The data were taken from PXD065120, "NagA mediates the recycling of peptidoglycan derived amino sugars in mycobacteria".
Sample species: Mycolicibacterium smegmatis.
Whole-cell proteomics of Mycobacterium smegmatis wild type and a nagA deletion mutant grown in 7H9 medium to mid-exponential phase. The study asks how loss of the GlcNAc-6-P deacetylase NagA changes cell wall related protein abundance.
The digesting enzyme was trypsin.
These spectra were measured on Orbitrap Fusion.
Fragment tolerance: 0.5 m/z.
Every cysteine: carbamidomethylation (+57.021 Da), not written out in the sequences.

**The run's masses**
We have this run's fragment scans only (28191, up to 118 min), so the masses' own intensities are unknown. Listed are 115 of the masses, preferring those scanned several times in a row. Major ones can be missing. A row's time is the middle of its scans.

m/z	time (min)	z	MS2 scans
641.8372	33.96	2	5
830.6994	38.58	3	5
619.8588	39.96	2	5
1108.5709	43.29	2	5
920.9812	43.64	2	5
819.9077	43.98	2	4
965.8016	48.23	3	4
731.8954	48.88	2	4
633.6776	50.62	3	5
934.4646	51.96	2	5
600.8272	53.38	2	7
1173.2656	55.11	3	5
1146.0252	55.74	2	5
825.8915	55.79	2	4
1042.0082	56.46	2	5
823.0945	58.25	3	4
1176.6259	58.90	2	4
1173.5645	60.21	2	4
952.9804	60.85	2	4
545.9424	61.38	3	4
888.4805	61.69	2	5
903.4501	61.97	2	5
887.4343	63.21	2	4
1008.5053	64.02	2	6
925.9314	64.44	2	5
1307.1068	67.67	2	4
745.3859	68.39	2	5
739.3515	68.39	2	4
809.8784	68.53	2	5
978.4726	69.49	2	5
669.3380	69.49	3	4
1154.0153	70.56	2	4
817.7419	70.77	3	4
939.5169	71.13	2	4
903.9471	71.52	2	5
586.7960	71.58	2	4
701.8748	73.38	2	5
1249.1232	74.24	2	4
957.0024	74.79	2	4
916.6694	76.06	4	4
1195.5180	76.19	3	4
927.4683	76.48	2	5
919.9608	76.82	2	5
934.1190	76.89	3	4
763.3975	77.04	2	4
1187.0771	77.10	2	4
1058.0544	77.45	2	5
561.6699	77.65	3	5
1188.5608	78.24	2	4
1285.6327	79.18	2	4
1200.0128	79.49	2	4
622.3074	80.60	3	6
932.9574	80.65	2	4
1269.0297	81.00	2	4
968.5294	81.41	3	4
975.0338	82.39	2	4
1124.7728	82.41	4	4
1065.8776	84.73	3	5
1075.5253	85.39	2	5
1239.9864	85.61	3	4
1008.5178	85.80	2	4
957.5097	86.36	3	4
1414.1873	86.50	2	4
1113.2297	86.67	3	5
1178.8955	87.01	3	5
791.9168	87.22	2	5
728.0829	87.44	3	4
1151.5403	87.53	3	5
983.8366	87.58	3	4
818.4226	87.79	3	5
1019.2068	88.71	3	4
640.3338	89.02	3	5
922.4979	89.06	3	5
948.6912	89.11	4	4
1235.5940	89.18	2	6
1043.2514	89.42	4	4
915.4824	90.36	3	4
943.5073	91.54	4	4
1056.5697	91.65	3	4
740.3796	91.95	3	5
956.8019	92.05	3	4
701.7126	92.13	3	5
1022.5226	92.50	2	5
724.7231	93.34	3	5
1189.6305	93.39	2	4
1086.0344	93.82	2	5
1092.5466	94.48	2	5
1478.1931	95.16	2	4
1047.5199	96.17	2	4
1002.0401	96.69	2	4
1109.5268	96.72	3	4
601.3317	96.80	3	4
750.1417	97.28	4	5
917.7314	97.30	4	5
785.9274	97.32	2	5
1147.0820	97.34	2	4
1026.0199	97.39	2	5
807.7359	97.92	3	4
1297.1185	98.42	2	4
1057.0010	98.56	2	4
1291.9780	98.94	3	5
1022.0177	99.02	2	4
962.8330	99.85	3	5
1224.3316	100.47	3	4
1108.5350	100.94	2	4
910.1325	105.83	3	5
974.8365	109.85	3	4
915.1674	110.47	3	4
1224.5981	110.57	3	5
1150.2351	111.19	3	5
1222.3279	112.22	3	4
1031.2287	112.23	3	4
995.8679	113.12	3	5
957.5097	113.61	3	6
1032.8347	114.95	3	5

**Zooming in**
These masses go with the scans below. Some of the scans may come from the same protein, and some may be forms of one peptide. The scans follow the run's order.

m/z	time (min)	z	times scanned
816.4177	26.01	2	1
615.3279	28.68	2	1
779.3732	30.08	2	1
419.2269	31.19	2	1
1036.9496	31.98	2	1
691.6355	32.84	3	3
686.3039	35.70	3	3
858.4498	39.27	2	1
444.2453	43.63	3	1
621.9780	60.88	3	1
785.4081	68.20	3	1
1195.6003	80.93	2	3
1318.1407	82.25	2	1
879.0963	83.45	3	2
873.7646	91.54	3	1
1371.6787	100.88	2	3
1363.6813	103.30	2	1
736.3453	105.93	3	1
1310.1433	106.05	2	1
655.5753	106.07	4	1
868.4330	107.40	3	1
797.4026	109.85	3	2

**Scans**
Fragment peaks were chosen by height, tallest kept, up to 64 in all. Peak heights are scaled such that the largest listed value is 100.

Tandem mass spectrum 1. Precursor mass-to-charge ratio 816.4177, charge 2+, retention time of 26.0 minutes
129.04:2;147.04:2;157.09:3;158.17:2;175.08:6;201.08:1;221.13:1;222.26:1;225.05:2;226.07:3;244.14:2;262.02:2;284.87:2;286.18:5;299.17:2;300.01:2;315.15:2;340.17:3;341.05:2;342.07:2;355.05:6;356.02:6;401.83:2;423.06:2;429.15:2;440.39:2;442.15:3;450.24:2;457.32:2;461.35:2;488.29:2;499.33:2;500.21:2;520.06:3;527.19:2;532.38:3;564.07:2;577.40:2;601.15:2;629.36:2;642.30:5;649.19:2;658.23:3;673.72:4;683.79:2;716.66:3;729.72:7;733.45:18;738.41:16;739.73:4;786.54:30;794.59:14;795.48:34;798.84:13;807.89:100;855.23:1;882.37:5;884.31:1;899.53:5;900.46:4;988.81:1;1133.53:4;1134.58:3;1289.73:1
Annotation:
- y1 +R, 175.08
- y6, 733.45
- y10, 1133.53
- y13^2 +EGR, 738.41
- b2 +RE, 286.18
- b8, 899.53
- y1-18, 157.09
- y4-17, 532.38
- b8-17, 882.37
- b8 M+1, 900.46
- y10 M+1, 1134.58
Potential peptides:
  REGRPSTDAILTCR 0.99
Source protein: Polyribonucleotide nucleotidyltransferase (pnp, A0QVQ5)

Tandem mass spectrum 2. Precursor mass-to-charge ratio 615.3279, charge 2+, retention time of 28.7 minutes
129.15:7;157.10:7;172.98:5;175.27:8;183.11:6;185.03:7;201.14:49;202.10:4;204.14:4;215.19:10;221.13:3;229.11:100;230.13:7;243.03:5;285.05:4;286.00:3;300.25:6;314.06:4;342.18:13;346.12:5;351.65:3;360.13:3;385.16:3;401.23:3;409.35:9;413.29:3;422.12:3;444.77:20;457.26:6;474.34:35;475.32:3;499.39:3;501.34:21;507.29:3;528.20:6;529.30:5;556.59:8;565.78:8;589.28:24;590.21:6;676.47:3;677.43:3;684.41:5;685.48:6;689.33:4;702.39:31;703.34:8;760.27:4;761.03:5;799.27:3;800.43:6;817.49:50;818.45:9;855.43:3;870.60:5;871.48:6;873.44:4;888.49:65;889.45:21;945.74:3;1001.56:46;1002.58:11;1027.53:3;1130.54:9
Annotation:
- y2 +GK, 204.14
- y3 +R, 360.13
- y4 +N, 474.34
- y5 +D, 589.28
- y6 +I, 702.39
- y6^2, 351.65
- y7 +D, 817.49
- y7^2, 409.35
- y8 +A, 888.49
- y8^2, 444.77
- y9 +I, 1001.56
- y9^2, 501.34
- y10 +E, 1130.54
- y10^2, 565.78
- b2 +VE, 229.11
- b3 +I, 342.18
- b4 +A, 413.29
- b5 +D, 528.20
- y1-18, 129.15
- y4-17, 457.26
- y6-18, 684.41
- y7-17, 800.43
- y8-17, 871.48
- a2, 201.14
- a4, 385.16
- y4 M+1, 475.32
- y5 M+1, 590.21
- y6 M+1, 703.34
- y7 M+1, 818.45
- y8 M+1, 889.45
- y9 M+1, 1002.58
Potential peptides:
  VEIADIDNRGK 0.99
Source protein: Polyribonucleotide nucleotidyltransferase (pnp, A0QVQ5)

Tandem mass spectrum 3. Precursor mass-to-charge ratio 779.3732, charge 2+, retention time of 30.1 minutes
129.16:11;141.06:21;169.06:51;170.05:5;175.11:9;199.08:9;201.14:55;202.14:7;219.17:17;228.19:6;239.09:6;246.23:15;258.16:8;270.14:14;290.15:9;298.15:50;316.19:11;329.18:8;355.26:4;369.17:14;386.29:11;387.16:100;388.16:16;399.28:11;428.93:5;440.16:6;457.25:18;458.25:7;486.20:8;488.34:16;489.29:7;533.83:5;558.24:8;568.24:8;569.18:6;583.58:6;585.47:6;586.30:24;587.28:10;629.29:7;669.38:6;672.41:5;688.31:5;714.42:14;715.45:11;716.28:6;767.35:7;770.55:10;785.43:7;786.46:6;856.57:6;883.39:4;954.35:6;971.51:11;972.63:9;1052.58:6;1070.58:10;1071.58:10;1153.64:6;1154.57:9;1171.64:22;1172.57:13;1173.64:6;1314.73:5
Annotation:
- y2 +EA, 219.17
- y3 +A, 290.15
- y4 +P, 387.16
- y5 +T, 488.34
- y13, 1172.57
- b2 +GA, 129.16
- b3 +E, 258.16
- b4 +K, 386.29
- b5 +A, 457.25
- b6 +E, 586.30
- b8 +GA, 714.42
- b9 +A, 785.43
- b10 +A, 856.57
- b11 +D, 971.51
- b12 +V, 1070.58
- b13 +T, 1171.64
- y2-18, 201.14
- b5-17, 440.16
- b6-18, 568.24
- b9-18, 767.35
- b12-18, 1052.58
- b13-18, 1153.64
- b4-17 or y4-18, 369.17
- b13-17 or y13-18, 1154.57
- prec-18^2, 770.55
- y4 M+1, 388.16
- b5 M+1, 458.25
- y5 M+1, 489.29
- y13 M+1, 1173.64
Potential peptides:
  GAEKAEGAAADVTPAEA 0.99
Source protein: Polyribonucleotide nucleotidyltransferase (pnp, A0QVQ5)

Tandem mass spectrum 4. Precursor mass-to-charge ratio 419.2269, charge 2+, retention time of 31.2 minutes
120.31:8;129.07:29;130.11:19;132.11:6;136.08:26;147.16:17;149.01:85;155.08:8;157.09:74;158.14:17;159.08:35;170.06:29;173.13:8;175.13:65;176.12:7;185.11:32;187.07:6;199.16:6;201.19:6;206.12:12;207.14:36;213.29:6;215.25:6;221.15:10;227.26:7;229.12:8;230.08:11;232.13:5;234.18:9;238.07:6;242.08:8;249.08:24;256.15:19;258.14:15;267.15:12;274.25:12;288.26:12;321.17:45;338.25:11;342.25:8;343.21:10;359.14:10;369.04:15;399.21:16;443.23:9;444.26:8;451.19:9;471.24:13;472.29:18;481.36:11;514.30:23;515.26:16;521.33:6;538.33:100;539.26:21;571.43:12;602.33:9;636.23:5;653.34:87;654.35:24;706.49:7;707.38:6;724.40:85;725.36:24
Annotation:
- y1 +R, 175.13
- y2 +Y, 338.25
- y3 +L, 451.19
- y4 +S, 538.33
- y5 +D, 653.34
- y6 +A, 724.40
- b2 +IA, 185.11
- y2-17, 321.17
- y4-17, 521.33
- y5-17, 636.23
- y6-18, 706.49
- a5, 472.29
- a2 or y1-18, 157.09
- imm Y, 136.08
- y4 M+1, 539.26
- y5 M+1, 654.35
- y6 M+1, 725.36
Potential peptides:
  IADSLYR 0.99
Source protein: Metallo-beta-lactamase-like protein (MSMEI_6114, I7FMK6)

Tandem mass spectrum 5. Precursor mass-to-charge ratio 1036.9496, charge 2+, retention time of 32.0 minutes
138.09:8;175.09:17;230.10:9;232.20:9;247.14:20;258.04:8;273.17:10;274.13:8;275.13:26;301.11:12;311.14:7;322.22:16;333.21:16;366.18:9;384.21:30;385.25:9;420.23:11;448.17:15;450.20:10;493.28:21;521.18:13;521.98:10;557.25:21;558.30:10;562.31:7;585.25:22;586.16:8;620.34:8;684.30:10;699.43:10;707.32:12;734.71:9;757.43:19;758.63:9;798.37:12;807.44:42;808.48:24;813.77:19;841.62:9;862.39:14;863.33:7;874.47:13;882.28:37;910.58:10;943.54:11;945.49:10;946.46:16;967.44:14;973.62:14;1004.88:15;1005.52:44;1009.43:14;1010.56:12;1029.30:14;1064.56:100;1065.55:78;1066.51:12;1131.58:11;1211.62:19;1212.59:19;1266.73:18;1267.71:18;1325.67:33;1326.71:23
Annotation:
- y1 +R, 175.09
- y2 +G, 232.20
- y3 +T, 333.21
- y6 +TGE, 620.34
- y7 +S, 707.32
- y9 +PY, 967.44
- y10 +P, 1064.56
- y11 +F, 1211.62
- y12 +N, 1325.67
- y15^2 +HHY, 882.28
- b2 +YM(+15.99), 311.14
- b3 +H, 448.17
- b4 +H, 585.25
- b6 +YN, 862.39
- b7 +F, 1009.43
- a3, 420.23
- a4, 557.25
- b4 M+1, 586.16
- b6 M+1, 863.33
- y10 M+1, 1065.55
- y12 M+1, 1326.71
Potential peptides:
  YM(+15.99)HHYNFPPYSTGETGR 0.99
Source protein: Polyribonucleotide nucleotidyltransferase (pnp, A0QVQ5)

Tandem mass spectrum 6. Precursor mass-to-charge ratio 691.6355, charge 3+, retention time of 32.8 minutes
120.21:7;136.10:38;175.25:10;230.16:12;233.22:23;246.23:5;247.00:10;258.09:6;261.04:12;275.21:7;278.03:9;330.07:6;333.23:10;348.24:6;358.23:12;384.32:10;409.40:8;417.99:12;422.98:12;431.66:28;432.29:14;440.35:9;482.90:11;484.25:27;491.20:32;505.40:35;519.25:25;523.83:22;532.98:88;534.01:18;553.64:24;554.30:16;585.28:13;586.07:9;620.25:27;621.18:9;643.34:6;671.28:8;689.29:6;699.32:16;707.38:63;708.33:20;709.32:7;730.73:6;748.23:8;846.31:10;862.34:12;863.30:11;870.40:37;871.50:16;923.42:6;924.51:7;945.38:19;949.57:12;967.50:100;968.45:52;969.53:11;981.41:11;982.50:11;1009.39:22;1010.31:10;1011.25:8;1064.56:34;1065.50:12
Same neutral mass as scan 5, in a different charge state. The peaks in common include scan 5's b6, b7, y1, y3, y6, y7, y9 and y10.
Annotation:
- y1 +R, 175.25
- y3 +TG, 333.23
- y5 +GE, 519.25
- y6 +T, 620.25
- y7 +S, 707.38
- y8 +Y, 870.40
- y9 +P, 967.50
- y9^2, 484.25
- y10 +P, 1064.56
- y10^2, 532.98
- b4, 585.28
- b5 +Y, 748.23
- b6 +N, 862.34
- b6^2, 431.66
- b7 +F, 1009.39
- b7^2, 505.40
- b8^2 +P, 553.64
- y7-18, 689.29
- y10-18^2, 523.83
- a7, 981.41
- imm F, 120.21
- imm Y, 136.10
- y6 M+1, 621.18
- y7 M+1, 708.33
- y8 M+1, 871.50
- y9 M+1, 968.45
- b7 M+1, 1010.31
- y10 M+1, 1065.50
Potential peptides:
  YM(+15.99)HHYNFPPYSTGETGR 0.99
Source protein: Polyribonucleotide nucleotidyltransferase (pnp, A0QVQ5)

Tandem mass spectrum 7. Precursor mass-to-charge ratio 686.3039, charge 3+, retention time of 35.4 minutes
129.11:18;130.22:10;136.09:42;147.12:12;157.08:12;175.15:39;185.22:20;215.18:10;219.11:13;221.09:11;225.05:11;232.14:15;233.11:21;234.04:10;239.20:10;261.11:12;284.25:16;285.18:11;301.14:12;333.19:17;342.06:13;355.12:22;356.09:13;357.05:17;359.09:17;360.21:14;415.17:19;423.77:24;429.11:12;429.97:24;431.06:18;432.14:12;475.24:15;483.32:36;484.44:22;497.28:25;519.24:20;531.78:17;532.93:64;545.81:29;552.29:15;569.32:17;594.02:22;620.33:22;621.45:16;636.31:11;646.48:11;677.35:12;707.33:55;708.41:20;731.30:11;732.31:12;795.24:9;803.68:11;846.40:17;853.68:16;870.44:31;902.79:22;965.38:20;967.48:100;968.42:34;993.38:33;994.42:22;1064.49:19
Compared with scan 5, this peptide measures about 15.99 Da lighter. Recurring here: scan 5's y1, y2, y3, y6, y7, y9 and y10. Moved by the same mass: scan 5's b4 to 569.32, b6 to 846.40, b7 to 993.38.
Annotation:
- y1 +R, 175.15
- y2 +G, 232.14
- y3 +T, 333.19
- y5 +GE, 519.24
- y6 +T, 620.33
- y7 +S, 707.33
- y8 +Y, 870.44
- y9 +P, 967.48
- y10 +P, 1064.49
- y10^2, 532.93
- b4, 569.32
- b5 +Y, 732.31
- b6 +N, 846.40
- b6^2, 423.77
- b7 +F, 993.38
- b7^2, 497.28
- b8^2 +P, 545.81
- y1-18, 157.08
- a7, 965.38
- imm Y, 136.09
- y7 M+1, 708.41
- y9 M+1, 968.42
- b7 M+1, 994.42
Potential peptides:
  YMHHYNFPPYSTGETGR 0.99
Source protein: Polyribonucleotide nucleotidyltransferase (pnp, A0QVQ5)

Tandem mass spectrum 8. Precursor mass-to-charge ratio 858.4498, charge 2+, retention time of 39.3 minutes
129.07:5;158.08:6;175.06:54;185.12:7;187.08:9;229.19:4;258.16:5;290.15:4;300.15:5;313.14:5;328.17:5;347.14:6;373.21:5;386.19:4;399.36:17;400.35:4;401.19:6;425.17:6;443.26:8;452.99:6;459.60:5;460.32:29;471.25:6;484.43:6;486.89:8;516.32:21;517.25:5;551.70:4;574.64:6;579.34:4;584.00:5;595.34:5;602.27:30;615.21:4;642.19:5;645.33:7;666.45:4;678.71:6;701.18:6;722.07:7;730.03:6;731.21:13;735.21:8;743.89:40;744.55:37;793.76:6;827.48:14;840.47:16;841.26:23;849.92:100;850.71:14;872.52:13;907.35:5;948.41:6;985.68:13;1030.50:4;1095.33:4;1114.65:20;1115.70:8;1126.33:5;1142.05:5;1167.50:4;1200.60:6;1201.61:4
Annotation:
- y1 +R, 175.06
- y4 +VLE, 516.32
- y5 +E, 645.33
- y6 +V, 744.55
- y7 +K, 872.52
- y8 +I, 985.68
- y9 +E, 1114.65
- y12^2 +RTD, 743.89
- b3 +NDR, 386.19
- b5 +TD, 602.27
- b6 +E, 731.21
- b10, 1200.60
- y1-17, 158.08
- b7-17, 827.48
- prec-18^2, 849.92
- y4 M+1, 517.25
- y9 M+1, 1115.70
- b10 M+1, 1201.61
Potential peptides:
  NDRTDEIKVEVLER 0.99
Source protein: Polyribonucleotide nucleotidyltransferase (pnp, A0QVQ5)

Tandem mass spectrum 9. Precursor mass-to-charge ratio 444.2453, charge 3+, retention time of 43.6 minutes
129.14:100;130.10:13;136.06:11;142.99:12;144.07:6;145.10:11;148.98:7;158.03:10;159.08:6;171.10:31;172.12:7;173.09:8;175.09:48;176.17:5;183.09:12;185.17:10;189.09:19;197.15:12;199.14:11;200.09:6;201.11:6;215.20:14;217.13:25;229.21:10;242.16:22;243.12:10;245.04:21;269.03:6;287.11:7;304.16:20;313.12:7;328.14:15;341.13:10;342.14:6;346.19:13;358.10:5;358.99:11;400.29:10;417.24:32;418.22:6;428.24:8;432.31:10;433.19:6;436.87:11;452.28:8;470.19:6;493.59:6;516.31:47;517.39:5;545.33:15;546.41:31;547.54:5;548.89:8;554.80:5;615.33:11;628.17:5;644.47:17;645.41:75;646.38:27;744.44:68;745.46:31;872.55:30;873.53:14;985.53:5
Against scan 8, the neutral mass is about 385.17 Da lighter. Recurring here: that scan's y1, y4, y5, y6, y7 and y8. Shifted by that mass: scan 8's b5 to 217.13 (b2 here), b6 to 346.19 (b3 here).
Annotation:
- y1 +R, 175.09
- y2 +E, 304.16
- y3 +L, 417.24
- y4 +V, 516.31
- y5 +E, 645.41
- y6 +V, 744.44
- y7 +K, 872.55
- y7^2, 436.87
- y8 +I, 985.53
- y8^2, 493.59
- y10^2 +DE, 615.33
- b2 +TD, 217.13
- b3 +E, 346.19
- y1-17, 158.03
- y2-17, 287.11
- y3-17, 400.29
- y9-18^2, 548.89
- b2-18, 199.14
- b3-18, 328.14
- a2, 189.09
- y3 M+1, 418.22
- y4 M+1, 517.39
- y5 M+1, 646.38
- y6 M+1, 745.46
- y7 M+1, 873.53
Potential peptides:
  TDEIKVEVLER 0.99
Source protein: Polyribonucleotide nucleotidyltransferase (pnp, A0QVQ5)

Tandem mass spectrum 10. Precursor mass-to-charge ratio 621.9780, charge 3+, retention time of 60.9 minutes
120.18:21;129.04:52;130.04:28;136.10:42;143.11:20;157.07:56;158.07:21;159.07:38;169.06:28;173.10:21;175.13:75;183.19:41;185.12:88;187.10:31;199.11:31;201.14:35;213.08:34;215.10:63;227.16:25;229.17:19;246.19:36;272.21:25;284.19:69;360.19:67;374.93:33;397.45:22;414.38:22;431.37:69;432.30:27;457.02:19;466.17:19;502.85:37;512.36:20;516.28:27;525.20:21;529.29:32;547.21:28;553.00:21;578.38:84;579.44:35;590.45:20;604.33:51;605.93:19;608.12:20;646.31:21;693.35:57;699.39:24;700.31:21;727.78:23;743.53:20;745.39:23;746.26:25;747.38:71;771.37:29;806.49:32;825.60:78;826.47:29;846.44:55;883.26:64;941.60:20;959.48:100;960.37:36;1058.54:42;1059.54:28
Annotation:
- y1 +R, 175.13
- y2 +A, 246.19
- y4 +GG, 360.19
- y5 +A, 431.37
- y6 +F, 578.38
- y7 +D, 693.35
- y8 +L, 806.49
- y16^2, 825.60
- y17^2 +D, 883.26
- b2 +VD, 215.10
- b5 +TTV, 516.28
- b9, 959.48
- b10 +V, 1058.54
- y2-17, 229.17
- a2, 187.10
- imm F, 120.18
- y5 M+1, 432.30
- y6 M+1, 579.44
- b9 M+1, 960.37
- b10 M+1, 1059.54
Potential peptides:
  VDTTVRDGDVLDFAGGAR 0.99
Source protein: Metallo-beta-lactamase-like protein (MSMEI_6114, I7FMK6)

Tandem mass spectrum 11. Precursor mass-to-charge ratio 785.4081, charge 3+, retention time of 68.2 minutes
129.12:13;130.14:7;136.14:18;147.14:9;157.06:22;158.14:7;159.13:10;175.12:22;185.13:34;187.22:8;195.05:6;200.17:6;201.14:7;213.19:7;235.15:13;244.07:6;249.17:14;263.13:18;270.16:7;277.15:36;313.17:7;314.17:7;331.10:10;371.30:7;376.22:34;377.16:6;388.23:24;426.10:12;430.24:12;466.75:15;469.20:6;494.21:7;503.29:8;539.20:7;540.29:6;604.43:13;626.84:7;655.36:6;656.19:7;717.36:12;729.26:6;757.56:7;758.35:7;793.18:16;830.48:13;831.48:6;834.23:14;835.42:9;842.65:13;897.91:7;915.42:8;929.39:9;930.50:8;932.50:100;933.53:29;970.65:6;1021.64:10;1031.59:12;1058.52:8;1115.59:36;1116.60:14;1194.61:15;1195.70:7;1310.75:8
Annotation:
- y1 +R, 175.12
- y3^2 +AA, 159.13
- y4 +A, 388.23
- y5 +D, 503.29
- y6 +T, 604.43
- y7 +L, 717.36
- y8 +L, 830.48
- y10 +EV, 1058.52
- y11 +G, 1115.59
- y12^2 +H, 626.84
- y13^2 +G, 655.36
- y15^2 +GF, 757.56
- y16^2 +A, 793.18
- y17^2 +V, 842.65
- y20^2 +GAQ, 970.65
- b2 +LA, 185.13
- b3 +E, 314.17
- y4-17, 371.30
- y1-18 or a2, 157.06
- y8 M+1, 831.48
- y11 M+1, 1116.60
Potential peptides:
  LAETGAQVAGFGHGEVLLTDAAAR 0.99
Source protein: Metallo-beta-lactamase-like protein (MSMEI_6114, I7FMK6)

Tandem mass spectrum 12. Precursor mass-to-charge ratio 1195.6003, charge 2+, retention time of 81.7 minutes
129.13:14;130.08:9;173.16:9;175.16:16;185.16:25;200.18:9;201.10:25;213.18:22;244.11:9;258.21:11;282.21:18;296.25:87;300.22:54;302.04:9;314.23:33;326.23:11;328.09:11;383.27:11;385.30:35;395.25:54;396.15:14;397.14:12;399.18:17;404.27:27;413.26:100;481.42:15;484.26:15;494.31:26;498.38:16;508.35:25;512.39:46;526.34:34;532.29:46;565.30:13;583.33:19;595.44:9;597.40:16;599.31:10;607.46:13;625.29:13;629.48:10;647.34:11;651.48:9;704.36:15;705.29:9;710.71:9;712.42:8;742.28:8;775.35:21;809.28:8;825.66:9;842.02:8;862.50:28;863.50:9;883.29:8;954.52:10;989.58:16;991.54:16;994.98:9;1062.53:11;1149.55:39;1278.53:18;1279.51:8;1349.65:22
Annotation:
- y4, 404.27
- y5 +K, 532.29
- y6 +D, 647.34
- y7 +G, 704.36
- y8 +A, 775.35
- y9 +S, 862.50
- y10 +E, 991.54
- y11 +A, 1062.53
- y12 +S, 1149.55
- y13 +E, 1278.53
- y14 +A, 1349.65
- y18^2, 883.29
- y20^2 +LV, 989.58
- b2 +IS, 201.10
- b3 +L, 314.23
- b4 +V, 413.26
- b5 +L, 526.34
- b6 +V, 625.29
- b9 +AEE, 954.52
- y1-18, 129.13
- b3-18, 296.25
- b4-18, 395.25
- b5-18, 508.35
- b6-18, 607.46
- a2, 173.16
- a4, 385.30
- a5, 498.38
- a6, 597.40
- b4-18 M+1, 396.15
- y9 M+1, 863.50
- y13 M+1, 1279.51
Potential peptides:
  ISLVLVAEESAESAESAGDKGAEK 0.99
Source protein: Polyribonucleotide nucleotidyltransferase (pnp, A0QVQ5)

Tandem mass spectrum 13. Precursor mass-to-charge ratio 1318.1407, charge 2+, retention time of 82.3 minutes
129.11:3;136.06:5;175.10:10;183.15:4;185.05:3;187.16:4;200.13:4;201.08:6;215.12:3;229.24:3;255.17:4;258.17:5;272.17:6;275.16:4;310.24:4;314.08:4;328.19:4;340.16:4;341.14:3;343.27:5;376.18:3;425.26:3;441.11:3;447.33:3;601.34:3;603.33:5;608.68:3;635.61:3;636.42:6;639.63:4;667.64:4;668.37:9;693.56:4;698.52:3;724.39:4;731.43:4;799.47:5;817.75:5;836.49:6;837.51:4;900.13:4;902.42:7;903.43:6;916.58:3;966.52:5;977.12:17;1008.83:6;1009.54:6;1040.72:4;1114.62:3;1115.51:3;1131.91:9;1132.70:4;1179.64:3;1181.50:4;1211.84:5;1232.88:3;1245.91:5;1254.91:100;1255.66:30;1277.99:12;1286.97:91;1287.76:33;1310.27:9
Annotation:
- y1 +R, 175.10
- y2 +P, 272.17
- y3 +A, 343.27
- y5 +PY, 603.33
- y8 +EM(+15.99)S, 966.52
- b2 +LT, 215.12
- b3 +I, 328.19
- y2-17, 255.17
- b3-18, 310.24
- a2, 187.16
- imm Y, 136.06
Potential peptides:
  LTILDVM(+15.99)AEAIDRPDEM(+15.99)SPYAPR 0.90
Source protein: Polyribonucleotide nucleotidyltransferase (pnp, A0QVQ5)

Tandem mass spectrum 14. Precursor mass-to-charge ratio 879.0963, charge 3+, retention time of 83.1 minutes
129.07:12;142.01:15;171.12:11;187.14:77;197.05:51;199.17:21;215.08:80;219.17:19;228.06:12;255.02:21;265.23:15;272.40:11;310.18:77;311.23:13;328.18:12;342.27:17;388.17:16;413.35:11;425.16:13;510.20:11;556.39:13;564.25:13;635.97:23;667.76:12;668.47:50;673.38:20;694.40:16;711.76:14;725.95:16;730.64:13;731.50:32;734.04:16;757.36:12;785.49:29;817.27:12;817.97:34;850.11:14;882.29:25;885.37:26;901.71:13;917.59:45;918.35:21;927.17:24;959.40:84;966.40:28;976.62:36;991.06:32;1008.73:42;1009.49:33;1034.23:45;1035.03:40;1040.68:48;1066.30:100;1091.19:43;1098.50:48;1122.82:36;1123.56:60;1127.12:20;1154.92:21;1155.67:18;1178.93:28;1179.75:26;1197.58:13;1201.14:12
Same neutral mass as scan 13, in a different charge state. Recurring here: that scan's b2, b3 and y8.
Annotation:
- y8, 966.40
- y11^2 +RPD, 667.76
- y14^2 +AID, 817.27
- y15^2 +E, 882.29
- y16^2 +A, 917.59
- y17^2 +M(+15.99), 991.06
- y18^2 +V, 1040.68
- y20^2 +LD, 1154.92
- b2 +LT, 215.08
- b3 +I, 328.18
- b5 +LD, 556.39
- y2-17, 255.02
- y6-17, 673.38
- b2-18, 197.05
- b3-18, 310.18
- a2, 187.14
Potential peptides:
  LTILDVM(+15.99)AEAIDRPDEM(+15.99)SPYAPR 0.99
Source protein: Polyribonucleotide nucleotidyltransferase (pnp, A0QVQ5)

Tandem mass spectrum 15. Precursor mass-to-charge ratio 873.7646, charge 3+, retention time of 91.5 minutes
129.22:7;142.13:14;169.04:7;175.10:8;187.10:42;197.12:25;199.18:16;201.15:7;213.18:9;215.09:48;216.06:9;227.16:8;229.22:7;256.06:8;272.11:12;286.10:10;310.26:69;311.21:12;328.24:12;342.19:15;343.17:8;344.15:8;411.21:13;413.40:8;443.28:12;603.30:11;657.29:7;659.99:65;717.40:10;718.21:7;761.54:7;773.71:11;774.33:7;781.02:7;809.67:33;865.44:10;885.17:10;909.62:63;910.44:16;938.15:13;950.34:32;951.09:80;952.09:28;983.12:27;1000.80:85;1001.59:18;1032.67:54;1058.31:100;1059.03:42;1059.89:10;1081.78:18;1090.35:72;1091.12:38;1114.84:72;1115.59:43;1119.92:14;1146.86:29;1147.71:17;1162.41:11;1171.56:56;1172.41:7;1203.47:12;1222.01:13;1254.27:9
Relative to scan 13, the neutral mass is about 15.99 Da lighter. The peaks in common include that scan's b2, b3, y1, y2 and y5. Shifted by that mass: that scan's y8 to 950.34.
Annotation:
- y1 +R, 175.10
- y2 +P, 272.11
- y5 +PYA, 603.30
- y7^2 +MS, 411.21
- y8 +E, 950.34
- y10 +PD, 1162.41
- y11^2 +R, 659.99
- y12^2 +D, 717.40
- y13^2 +I, 773.71
- y14^2 +A, 809.67
- y16^2 +AE, 909.62
- y17^2 +M(+15.99), 983.12
- y18^2 +V, 1032.67
- y19^2 +D, 1090.35
- y20^2 +L, 1146.86
- y21^2 +I, 1203.47
- b2 +LT, 215.09
- b3 +I, 328.24
- b2-18, 197.12
- b3-18, 310.26
- a2, 187.10
- a4, 413.40
Potential peptides:
  LTILDVM(+15.99)AEAIDRPDEMSPYAPR 0.99
Source protein: Polyribonucleotide nucleotidyltransferase (pnp, A0QVQ5)

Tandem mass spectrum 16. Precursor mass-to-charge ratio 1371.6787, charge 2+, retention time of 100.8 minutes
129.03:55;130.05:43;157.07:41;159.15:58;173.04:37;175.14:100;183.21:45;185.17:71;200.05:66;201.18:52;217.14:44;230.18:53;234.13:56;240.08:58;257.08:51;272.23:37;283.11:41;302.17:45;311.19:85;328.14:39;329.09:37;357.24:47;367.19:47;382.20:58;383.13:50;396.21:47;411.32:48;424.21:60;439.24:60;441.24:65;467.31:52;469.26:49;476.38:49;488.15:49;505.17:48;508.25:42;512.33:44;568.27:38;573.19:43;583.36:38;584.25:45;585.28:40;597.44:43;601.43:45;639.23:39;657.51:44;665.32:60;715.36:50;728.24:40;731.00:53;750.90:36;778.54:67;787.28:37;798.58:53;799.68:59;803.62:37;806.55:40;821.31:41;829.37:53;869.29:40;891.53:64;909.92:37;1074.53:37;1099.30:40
Annotation:
- y2 +SK, 234.13
- y7, 665.32
- y8 +L, 778.54
- y9 +L, 891.53
- y15^2, 806.55
- b2 +LA, 185.17
- b4 +QQ, 441.24
- b5 +A, 512.33
- b6 +A, 583.36
- b4-17, 424.21
- a2, 157.07
Potential peptides:
  LAQQAAGSAVAYLDDETM(+15.99)LLSATTASK 0.90
Source protein: Polyribonucleotide nucleotidyltransferase (pnp, A0QVQ5)

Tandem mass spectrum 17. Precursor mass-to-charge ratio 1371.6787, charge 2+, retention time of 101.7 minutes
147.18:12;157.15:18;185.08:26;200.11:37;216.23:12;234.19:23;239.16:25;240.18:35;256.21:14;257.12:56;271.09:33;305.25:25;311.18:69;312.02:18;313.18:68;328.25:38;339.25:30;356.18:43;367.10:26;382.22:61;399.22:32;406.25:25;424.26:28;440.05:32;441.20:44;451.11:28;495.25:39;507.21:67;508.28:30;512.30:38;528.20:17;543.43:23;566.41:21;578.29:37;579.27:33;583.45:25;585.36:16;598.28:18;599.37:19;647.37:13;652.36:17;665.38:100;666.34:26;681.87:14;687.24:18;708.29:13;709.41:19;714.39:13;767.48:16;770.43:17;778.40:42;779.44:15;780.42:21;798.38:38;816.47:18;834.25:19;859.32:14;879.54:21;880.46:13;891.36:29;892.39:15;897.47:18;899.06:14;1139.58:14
The same precursor as scan 16. Shared peaks include that scan's b2, b4, b5, y2, y7, y8 and y9.
Annotation:
- y1 +K, 147.18
- y2 +S, 234.19
- y3 +A, 305.25
- y4 +T, 406.25
- y5 +T, 507.21
- y6 +A, 578.29
- y7 +S, 665.38
- y8 +L, 778.40
- y9 +L, 891.36
- y11 +TM(+15.99), 1139.58
- b2 +LA, 185.08
- b3 +Q, 313.18
- b4 +Q, 441.20
- b5 +A, 512.30
- b9, 798.38
- b10 +V, 897.47
- b4-17, 424.26
- b5-17, 495.25
- b8-18, 709.41
- b9-18, 780.42
- b10-18, 879.54
- a2, 157.15
- a9, 770.43
- y5 M+1, 508.28
- y7 M+1, 666.34
- y8 M+1, 779.44
- y9 M+1, 892.39
Potential peptides:
  LAQQAAGSAVAYLDDETM(+15.99)LLSATTASK 0.99
Source protein: Polyribonucleotide nucleotidyltransferase (pnp, A0QVQ5)

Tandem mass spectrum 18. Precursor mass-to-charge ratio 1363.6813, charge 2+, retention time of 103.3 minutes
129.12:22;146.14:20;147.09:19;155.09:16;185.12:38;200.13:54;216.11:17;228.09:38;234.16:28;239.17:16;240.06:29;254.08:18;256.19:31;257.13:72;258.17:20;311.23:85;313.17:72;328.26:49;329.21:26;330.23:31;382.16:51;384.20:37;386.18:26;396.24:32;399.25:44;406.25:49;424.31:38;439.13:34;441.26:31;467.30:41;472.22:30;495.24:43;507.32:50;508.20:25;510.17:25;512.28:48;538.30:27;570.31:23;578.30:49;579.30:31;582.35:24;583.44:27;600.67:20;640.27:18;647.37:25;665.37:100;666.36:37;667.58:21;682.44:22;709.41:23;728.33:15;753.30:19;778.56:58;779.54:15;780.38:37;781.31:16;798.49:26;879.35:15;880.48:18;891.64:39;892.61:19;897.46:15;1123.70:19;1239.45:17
Relative to scan 16, the neutral mass is about 15.99 Da lighter. The peaks in common include scan 16's b2, b4, b5, b6, y2, y7, y8 and y9.
Annotation:
- y1 +K, 147.09
- y2 +S, 234.16
- y4 +TA, 406.25
- y5 +T, 507.32
- y6 +A, 578.30
- y7 +S, 665.37
- y8 +L, 778.56
- y9 +L, 891.64
- y11 +TM, 1123.70
- b2 +LA, 185.12
- b3 +Q, 313.17
- b4 +Q, 441.26
- b5 +A, 512.28
- b6 +A, 583.44
- b7 +G, 640.27
- b10 +SAV, 897.46
- y1-18, 129.12
- y2-18, 216.11
- y7-18, 647.37
- b4-17, 424.31
- b5-17, 495.24
- b8-18, 709.41
- b9-18, 780.38
- b10-17, 880.48
- b9 or y15^2, 798.49
- y7 M+1, 666.36
- y8 M+1, 779.54
- y9 M+1, 892.61
Potential peptides:
  LAQQAAGSAVAYLDDETMLLSATTASK 0.99
Source protein: Polyribonucleotide nucleotidyltransferase (pnp, A0QVQ5)

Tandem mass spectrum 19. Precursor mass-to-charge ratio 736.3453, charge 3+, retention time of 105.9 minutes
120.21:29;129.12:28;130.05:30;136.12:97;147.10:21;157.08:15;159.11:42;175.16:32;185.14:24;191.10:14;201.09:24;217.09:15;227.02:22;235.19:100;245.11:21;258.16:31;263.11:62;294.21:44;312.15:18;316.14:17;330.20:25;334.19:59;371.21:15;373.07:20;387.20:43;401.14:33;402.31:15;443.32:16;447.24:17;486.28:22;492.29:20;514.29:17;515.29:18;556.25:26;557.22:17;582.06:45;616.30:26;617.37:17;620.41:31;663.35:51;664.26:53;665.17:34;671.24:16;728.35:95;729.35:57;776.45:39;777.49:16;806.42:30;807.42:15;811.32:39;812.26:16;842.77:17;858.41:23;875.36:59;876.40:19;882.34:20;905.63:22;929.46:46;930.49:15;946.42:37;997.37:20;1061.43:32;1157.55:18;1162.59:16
Annotation:
- y1 +K, 147.10
- y2 +F, 294.21
- y4 +M(+15.99)D, 556.25
- y5 +D, 671.24
- y6 +G, 728.35
- y7 +F, 875.36
- y8 +A, 946.42
- y9 +D, 1061.43
- b2 +YV, 263.11
- b3 +A, 334.19
- b4 +L, 447.24
- b6 +TD, 663.35
- b7 +I, 776.45
- y1-18, 129.12
- b2-18, 245.11
- b3-18, 316.14
- a2, 235.19
- imm F, 120.21
- imm Y, 136.12
- y6 M+1, 729.35
- b7 M+1, 777.49
- y7 M+1, 876.40
Potential peptides:
  YVALTDILGAEDAFGDM(+15.99)DFK 0.99
Source protein: Polyribonucleotide nucleotidyltransferase (pnp, A0QVQ5)

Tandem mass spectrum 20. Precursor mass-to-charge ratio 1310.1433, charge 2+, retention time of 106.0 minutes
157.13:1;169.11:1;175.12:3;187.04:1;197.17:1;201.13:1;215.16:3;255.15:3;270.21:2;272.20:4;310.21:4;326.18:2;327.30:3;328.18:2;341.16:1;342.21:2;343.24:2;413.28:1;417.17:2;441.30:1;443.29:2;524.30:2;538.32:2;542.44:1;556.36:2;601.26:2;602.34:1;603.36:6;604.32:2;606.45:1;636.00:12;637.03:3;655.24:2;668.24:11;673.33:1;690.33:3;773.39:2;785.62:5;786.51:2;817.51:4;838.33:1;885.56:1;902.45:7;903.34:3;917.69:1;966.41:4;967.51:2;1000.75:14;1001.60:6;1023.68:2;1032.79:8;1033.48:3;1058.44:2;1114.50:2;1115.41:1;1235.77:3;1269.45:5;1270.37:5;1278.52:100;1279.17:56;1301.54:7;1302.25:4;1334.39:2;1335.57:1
The same neutral mass as scan 15, in a different charge state, but 15 min later. A modification may sit on another residue here, which would move the fragments between the two sites. Recurring here: scan 15's b2, b3, y1, y2, y5 and y18^2.
Annotation:
- y1 +R, 175.12
- y2 +P, 272.20
- y3 +A, 343.24
- y5 +PY, 603.36
- y6 +S, 690.33
- y8 +EM(+15.99), 966.41
- y11^2 +RPD, 668.24
- y14^2 +AID, 817.51
- y18^2, 1032.79
- b2 +LT, 215.16
- b3 +I, 328.18
- y2-17, 255.15
- y3-17, 326.18
- b3-18, 310.21
- b18-17^2, 1000.75
- y5 M+1, 604.32
- y8 M+1, 967.51
Potential peptides:
  LTILDVMAEAIDRPDEM(+15.99)SPYAPR 0.98
Source protein: Polyribonucleotide nucleotidyltransferase (pnp, A0QVQ5)

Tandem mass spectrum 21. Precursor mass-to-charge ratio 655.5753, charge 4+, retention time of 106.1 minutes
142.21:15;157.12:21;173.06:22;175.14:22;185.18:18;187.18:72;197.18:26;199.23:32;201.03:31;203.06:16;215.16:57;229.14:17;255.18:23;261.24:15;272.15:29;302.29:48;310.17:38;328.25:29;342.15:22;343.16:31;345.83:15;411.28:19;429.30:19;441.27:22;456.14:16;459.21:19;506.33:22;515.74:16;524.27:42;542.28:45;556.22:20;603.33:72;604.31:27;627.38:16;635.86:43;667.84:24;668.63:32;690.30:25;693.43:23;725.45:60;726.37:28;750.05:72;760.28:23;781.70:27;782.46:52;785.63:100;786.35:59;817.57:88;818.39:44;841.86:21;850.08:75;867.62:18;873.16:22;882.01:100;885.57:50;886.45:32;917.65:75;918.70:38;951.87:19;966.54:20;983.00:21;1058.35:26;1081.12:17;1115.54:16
The same neutral mass as scan 20, at another charge and at about the same time. Shared peaks include that scan's y1, y2, y3, y5, y6, y8, y11^2 and y14^2.
Annotation:
- y1 +R, 175.14
- y2 +P, 272.15
- y3 +A, 343.16
- y4 +Y, 506.33
- y5 +P, 603.33
- y5^2, 302.29
- y6 +S, 690.30
- y6^2, 345.83
- y8 +EM(+15.99), 966.54
- y11^2 +RPD, 667.84
- y12^2 +D, 725.45
- y13^2 +I, 781.70
- y14^2 +A, 817.57
- y15^2 +E, 882.01
- y16^2 +A, 917.65
- y17^2 +M, 983.00
- b2 +LT, 215.16
- b3 +I, 328.25
- b4 +L, 441.27
- b5 +D, 556.22
- b7 +VM, 786.35
- y1-18, 157.12
- y2-17, 255.18
- b2-18, 197.18
- b3-18, 310.17
- a2, 187.18
- a6, 627.38
- y5 M+1, 604.31
Potential peptides:
  LTILDVMAEAIDRPDEM(+15.99)SPYAPR 0.99
Source protein: Polyribonucleotide nucleotidyltransferase (pnp, A0QVQ5)

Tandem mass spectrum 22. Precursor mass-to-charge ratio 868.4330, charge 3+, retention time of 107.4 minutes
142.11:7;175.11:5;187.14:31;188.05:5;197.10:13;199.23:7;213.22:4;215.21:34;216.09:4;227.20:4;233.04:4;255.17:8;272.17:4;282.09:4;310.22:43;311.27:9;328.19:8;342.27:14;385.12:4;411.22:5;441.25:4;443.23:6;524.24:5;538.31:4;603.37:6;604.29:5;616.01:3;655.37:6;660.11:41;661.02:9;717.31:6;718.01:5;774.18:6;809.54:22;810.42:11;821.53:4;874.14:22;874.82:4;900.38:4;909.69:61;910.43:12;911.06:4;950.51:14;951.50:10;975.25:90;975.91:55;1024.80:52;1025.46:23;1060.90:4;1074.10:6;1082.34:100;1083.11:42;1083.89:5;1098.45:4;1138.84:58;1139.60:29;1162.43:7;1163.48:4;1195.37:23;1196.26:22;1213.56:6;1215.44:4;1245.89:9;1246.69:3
Compared with scan 15, the neutral mass is about 15.99 Da lighter. Recurring here: that scan's y7^2, y8, y10, y11^2, y12^2, y13^2, y14^2 and y16^2. Moved by the same mass, divided by the ion's charge: scan 15's y17^2 to 975.25, y18^2 to 1024.80, y19^2 to 1082.34, y20^2 to 1138.84, y21^2 to 1195.37.
Annotation:
- y1 +R, 175.11
- y2 +P, 272.17
- y5 +PYA, 603.37
- y7 +MS, 821.53
- y7^2, 411.22
- y8 +E, 950.51
- y10 +PD, 1162.43
- y11^2 +R, 660.11
- y12^2 +D, 717.31
- y13^2 +I, 774.18
- y14^2 +A, 809.54
- y15^2 +E, 874.14
- y16^2 +A, 909.69
- y17^2 +M, 975.25
- y18^2 +V, 1024.80
- y19^2 +D, 1082.34
- y20^2 +L, 1138.84
- y21^2 +I, 1195.37
- y22^2 +T, 1245.89
- b2 +LT, 215.21
- b3 +I, 328.19
- b4 +L, 441.25
- b6 +DV, 655.37
- y2-17, 255.17
- b2-18, 197.10
- b3-18, 310.22
- b5-18, 538.31
- a2, 187.14
- y8 M+1, 951.50
- y10 M+1, 1163.48
Potential peptides:
  LTILDVMAEAIDRPDEMSPYAPR 0.99
Source protein: Polyribonucleotide nucleotidyltransferase (pnp, A0QVQ5)

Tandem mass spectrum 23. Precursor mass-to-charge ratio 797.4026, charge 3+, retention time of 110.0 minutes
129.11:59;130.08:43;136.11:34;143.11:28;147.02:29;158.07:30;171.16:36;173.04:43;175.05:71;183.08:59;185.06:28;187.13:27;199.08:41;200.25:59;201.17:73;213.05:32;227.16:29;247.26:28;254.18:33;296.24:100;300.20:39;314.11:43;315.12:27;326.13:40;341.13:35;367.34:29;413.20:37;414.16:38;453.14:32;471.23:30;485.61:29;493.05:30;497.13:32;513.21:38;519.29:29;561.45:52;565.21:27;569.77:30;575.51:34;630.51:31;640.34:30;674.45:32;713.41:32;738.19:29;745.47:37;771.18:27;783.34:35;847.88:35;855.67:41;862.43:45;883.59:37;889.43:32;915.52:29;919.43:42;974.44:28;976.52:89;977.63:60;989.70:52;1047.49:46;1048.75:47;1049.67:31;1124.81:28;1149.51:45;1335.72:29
Same neutral mass as scan 12, in a different charge state, but 28 min later. Shared peaks include that scan's b2, b3, b4, y9, y12, y18^2 and y20^2.
Annotation:
- y1 +K, 147.02
- y9, 862.43
- y12 +SAE, 1149.51
- y12^2, 575.51
- y16^2, 783.34
- y17^2 +E, 847.88
- y18^2 +A, 883.59
- y20^2 +LV, 989.70
- b2 +IS, 201.17
- b3 +L, 314.11
- b4 +V, 413.20
- y1-18, 129.11
- y10-17, 974.44
- a2, 173.04
Potential peptides:
  ISLVLVAEESAESAESAGDKGAEK 0.90
Source protein: Polyribonucleotide nucleotidyltransferase (pnp, A0QVQ5)

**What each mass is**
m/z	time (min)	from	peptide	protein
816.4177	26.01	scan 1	REGRPSTDAILTCR	pnp
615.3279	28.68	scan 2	VEIADIDNRGK	pnp
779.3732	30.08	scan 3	GAEKAEGAAADVTPAEA	pnp
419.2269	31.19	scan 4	IADSLYR	Metallo-beta-lactamase-like protein (I7FMK6)
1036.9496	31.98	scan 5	YM(+15.99)HHYNFPPYSTGETGR	pnp
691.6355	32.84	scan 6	YM(+15.99)HHYNFPPYSTGETGR	pnp
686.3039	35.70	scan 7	YMHHYNFPPYSTGETGR	pnp
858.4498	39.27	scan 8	NDRTDEIKVEVLER	pnp
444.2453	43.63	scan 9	TDEIKVEVLER	pnp
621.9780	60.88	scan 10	VDTTVRDGDVLDFAGGAR	Metallo-beta-lactamase-like protein (I7FMK6)
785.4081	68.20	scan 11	LAETGAQVAGFGHGEVLLTDAAAR	Metallo-beta-lactamase-like protein (I7FMK6)
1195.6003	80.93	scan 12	ISLVLVAEESAESAESAGDKGAEK	pnp
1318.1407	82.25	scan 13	LTILDVM(+15.99)AEAIDRPDEM(+15.99)SPYAPR	pnp
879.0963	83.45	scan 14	LTILDVM(+15.99)AEAIDRPDEM(+15.99)SPYAPR	pnp
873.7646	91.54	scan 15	LTILDVM(+15.99)AEAIDRPDEMSPYAPR	pnp
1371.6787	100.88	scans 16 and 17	LAQQAAGSAVAYLDDETM(+15.99)LLSATTASK	pnp
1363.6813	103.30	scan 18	LAQQAAGSAVAYLDDETMLLSATTASK	pnp
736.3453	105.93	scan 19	YVALTDILGAEDAFGDM(+15.99)DFK	pnp
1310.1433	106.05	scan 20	LTILDVMAEAIDRPDEM(+15.99)SPYAPR	pnp
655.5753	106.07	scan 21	LTILDVMAEAIDRPDEM(+15.99)SPYAPR	pnp
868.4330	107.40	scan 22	LTILDVMAEAIDRPDEMSPYAPR	pnp
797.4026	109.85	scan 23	ISLVLVAEESAESAESAGDKGAEK	pnp

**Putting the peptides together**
- Scans 1, 2, 3, 5, 6, 7, 8, 9, 12, 13, 14, 15, 16, 17, 18, 19, 20, 21, 22 and 23: 10 peptides of Polyribonucleotide nucleotidyltransferase (pnp, A0QVQ5). These scans cover residues 34-60, 92-105, 300-313, 408-424, 515-534, 571-593 and 716-763 of its 763 residues.
- Scans 4, 10 and 11: 3 peptides of Metallo-beta-lactamase-like protein (MSMEI_6114, I7FMK6). These scans cover residues 7-13, 133-150 and 204-227 of its 236 residues.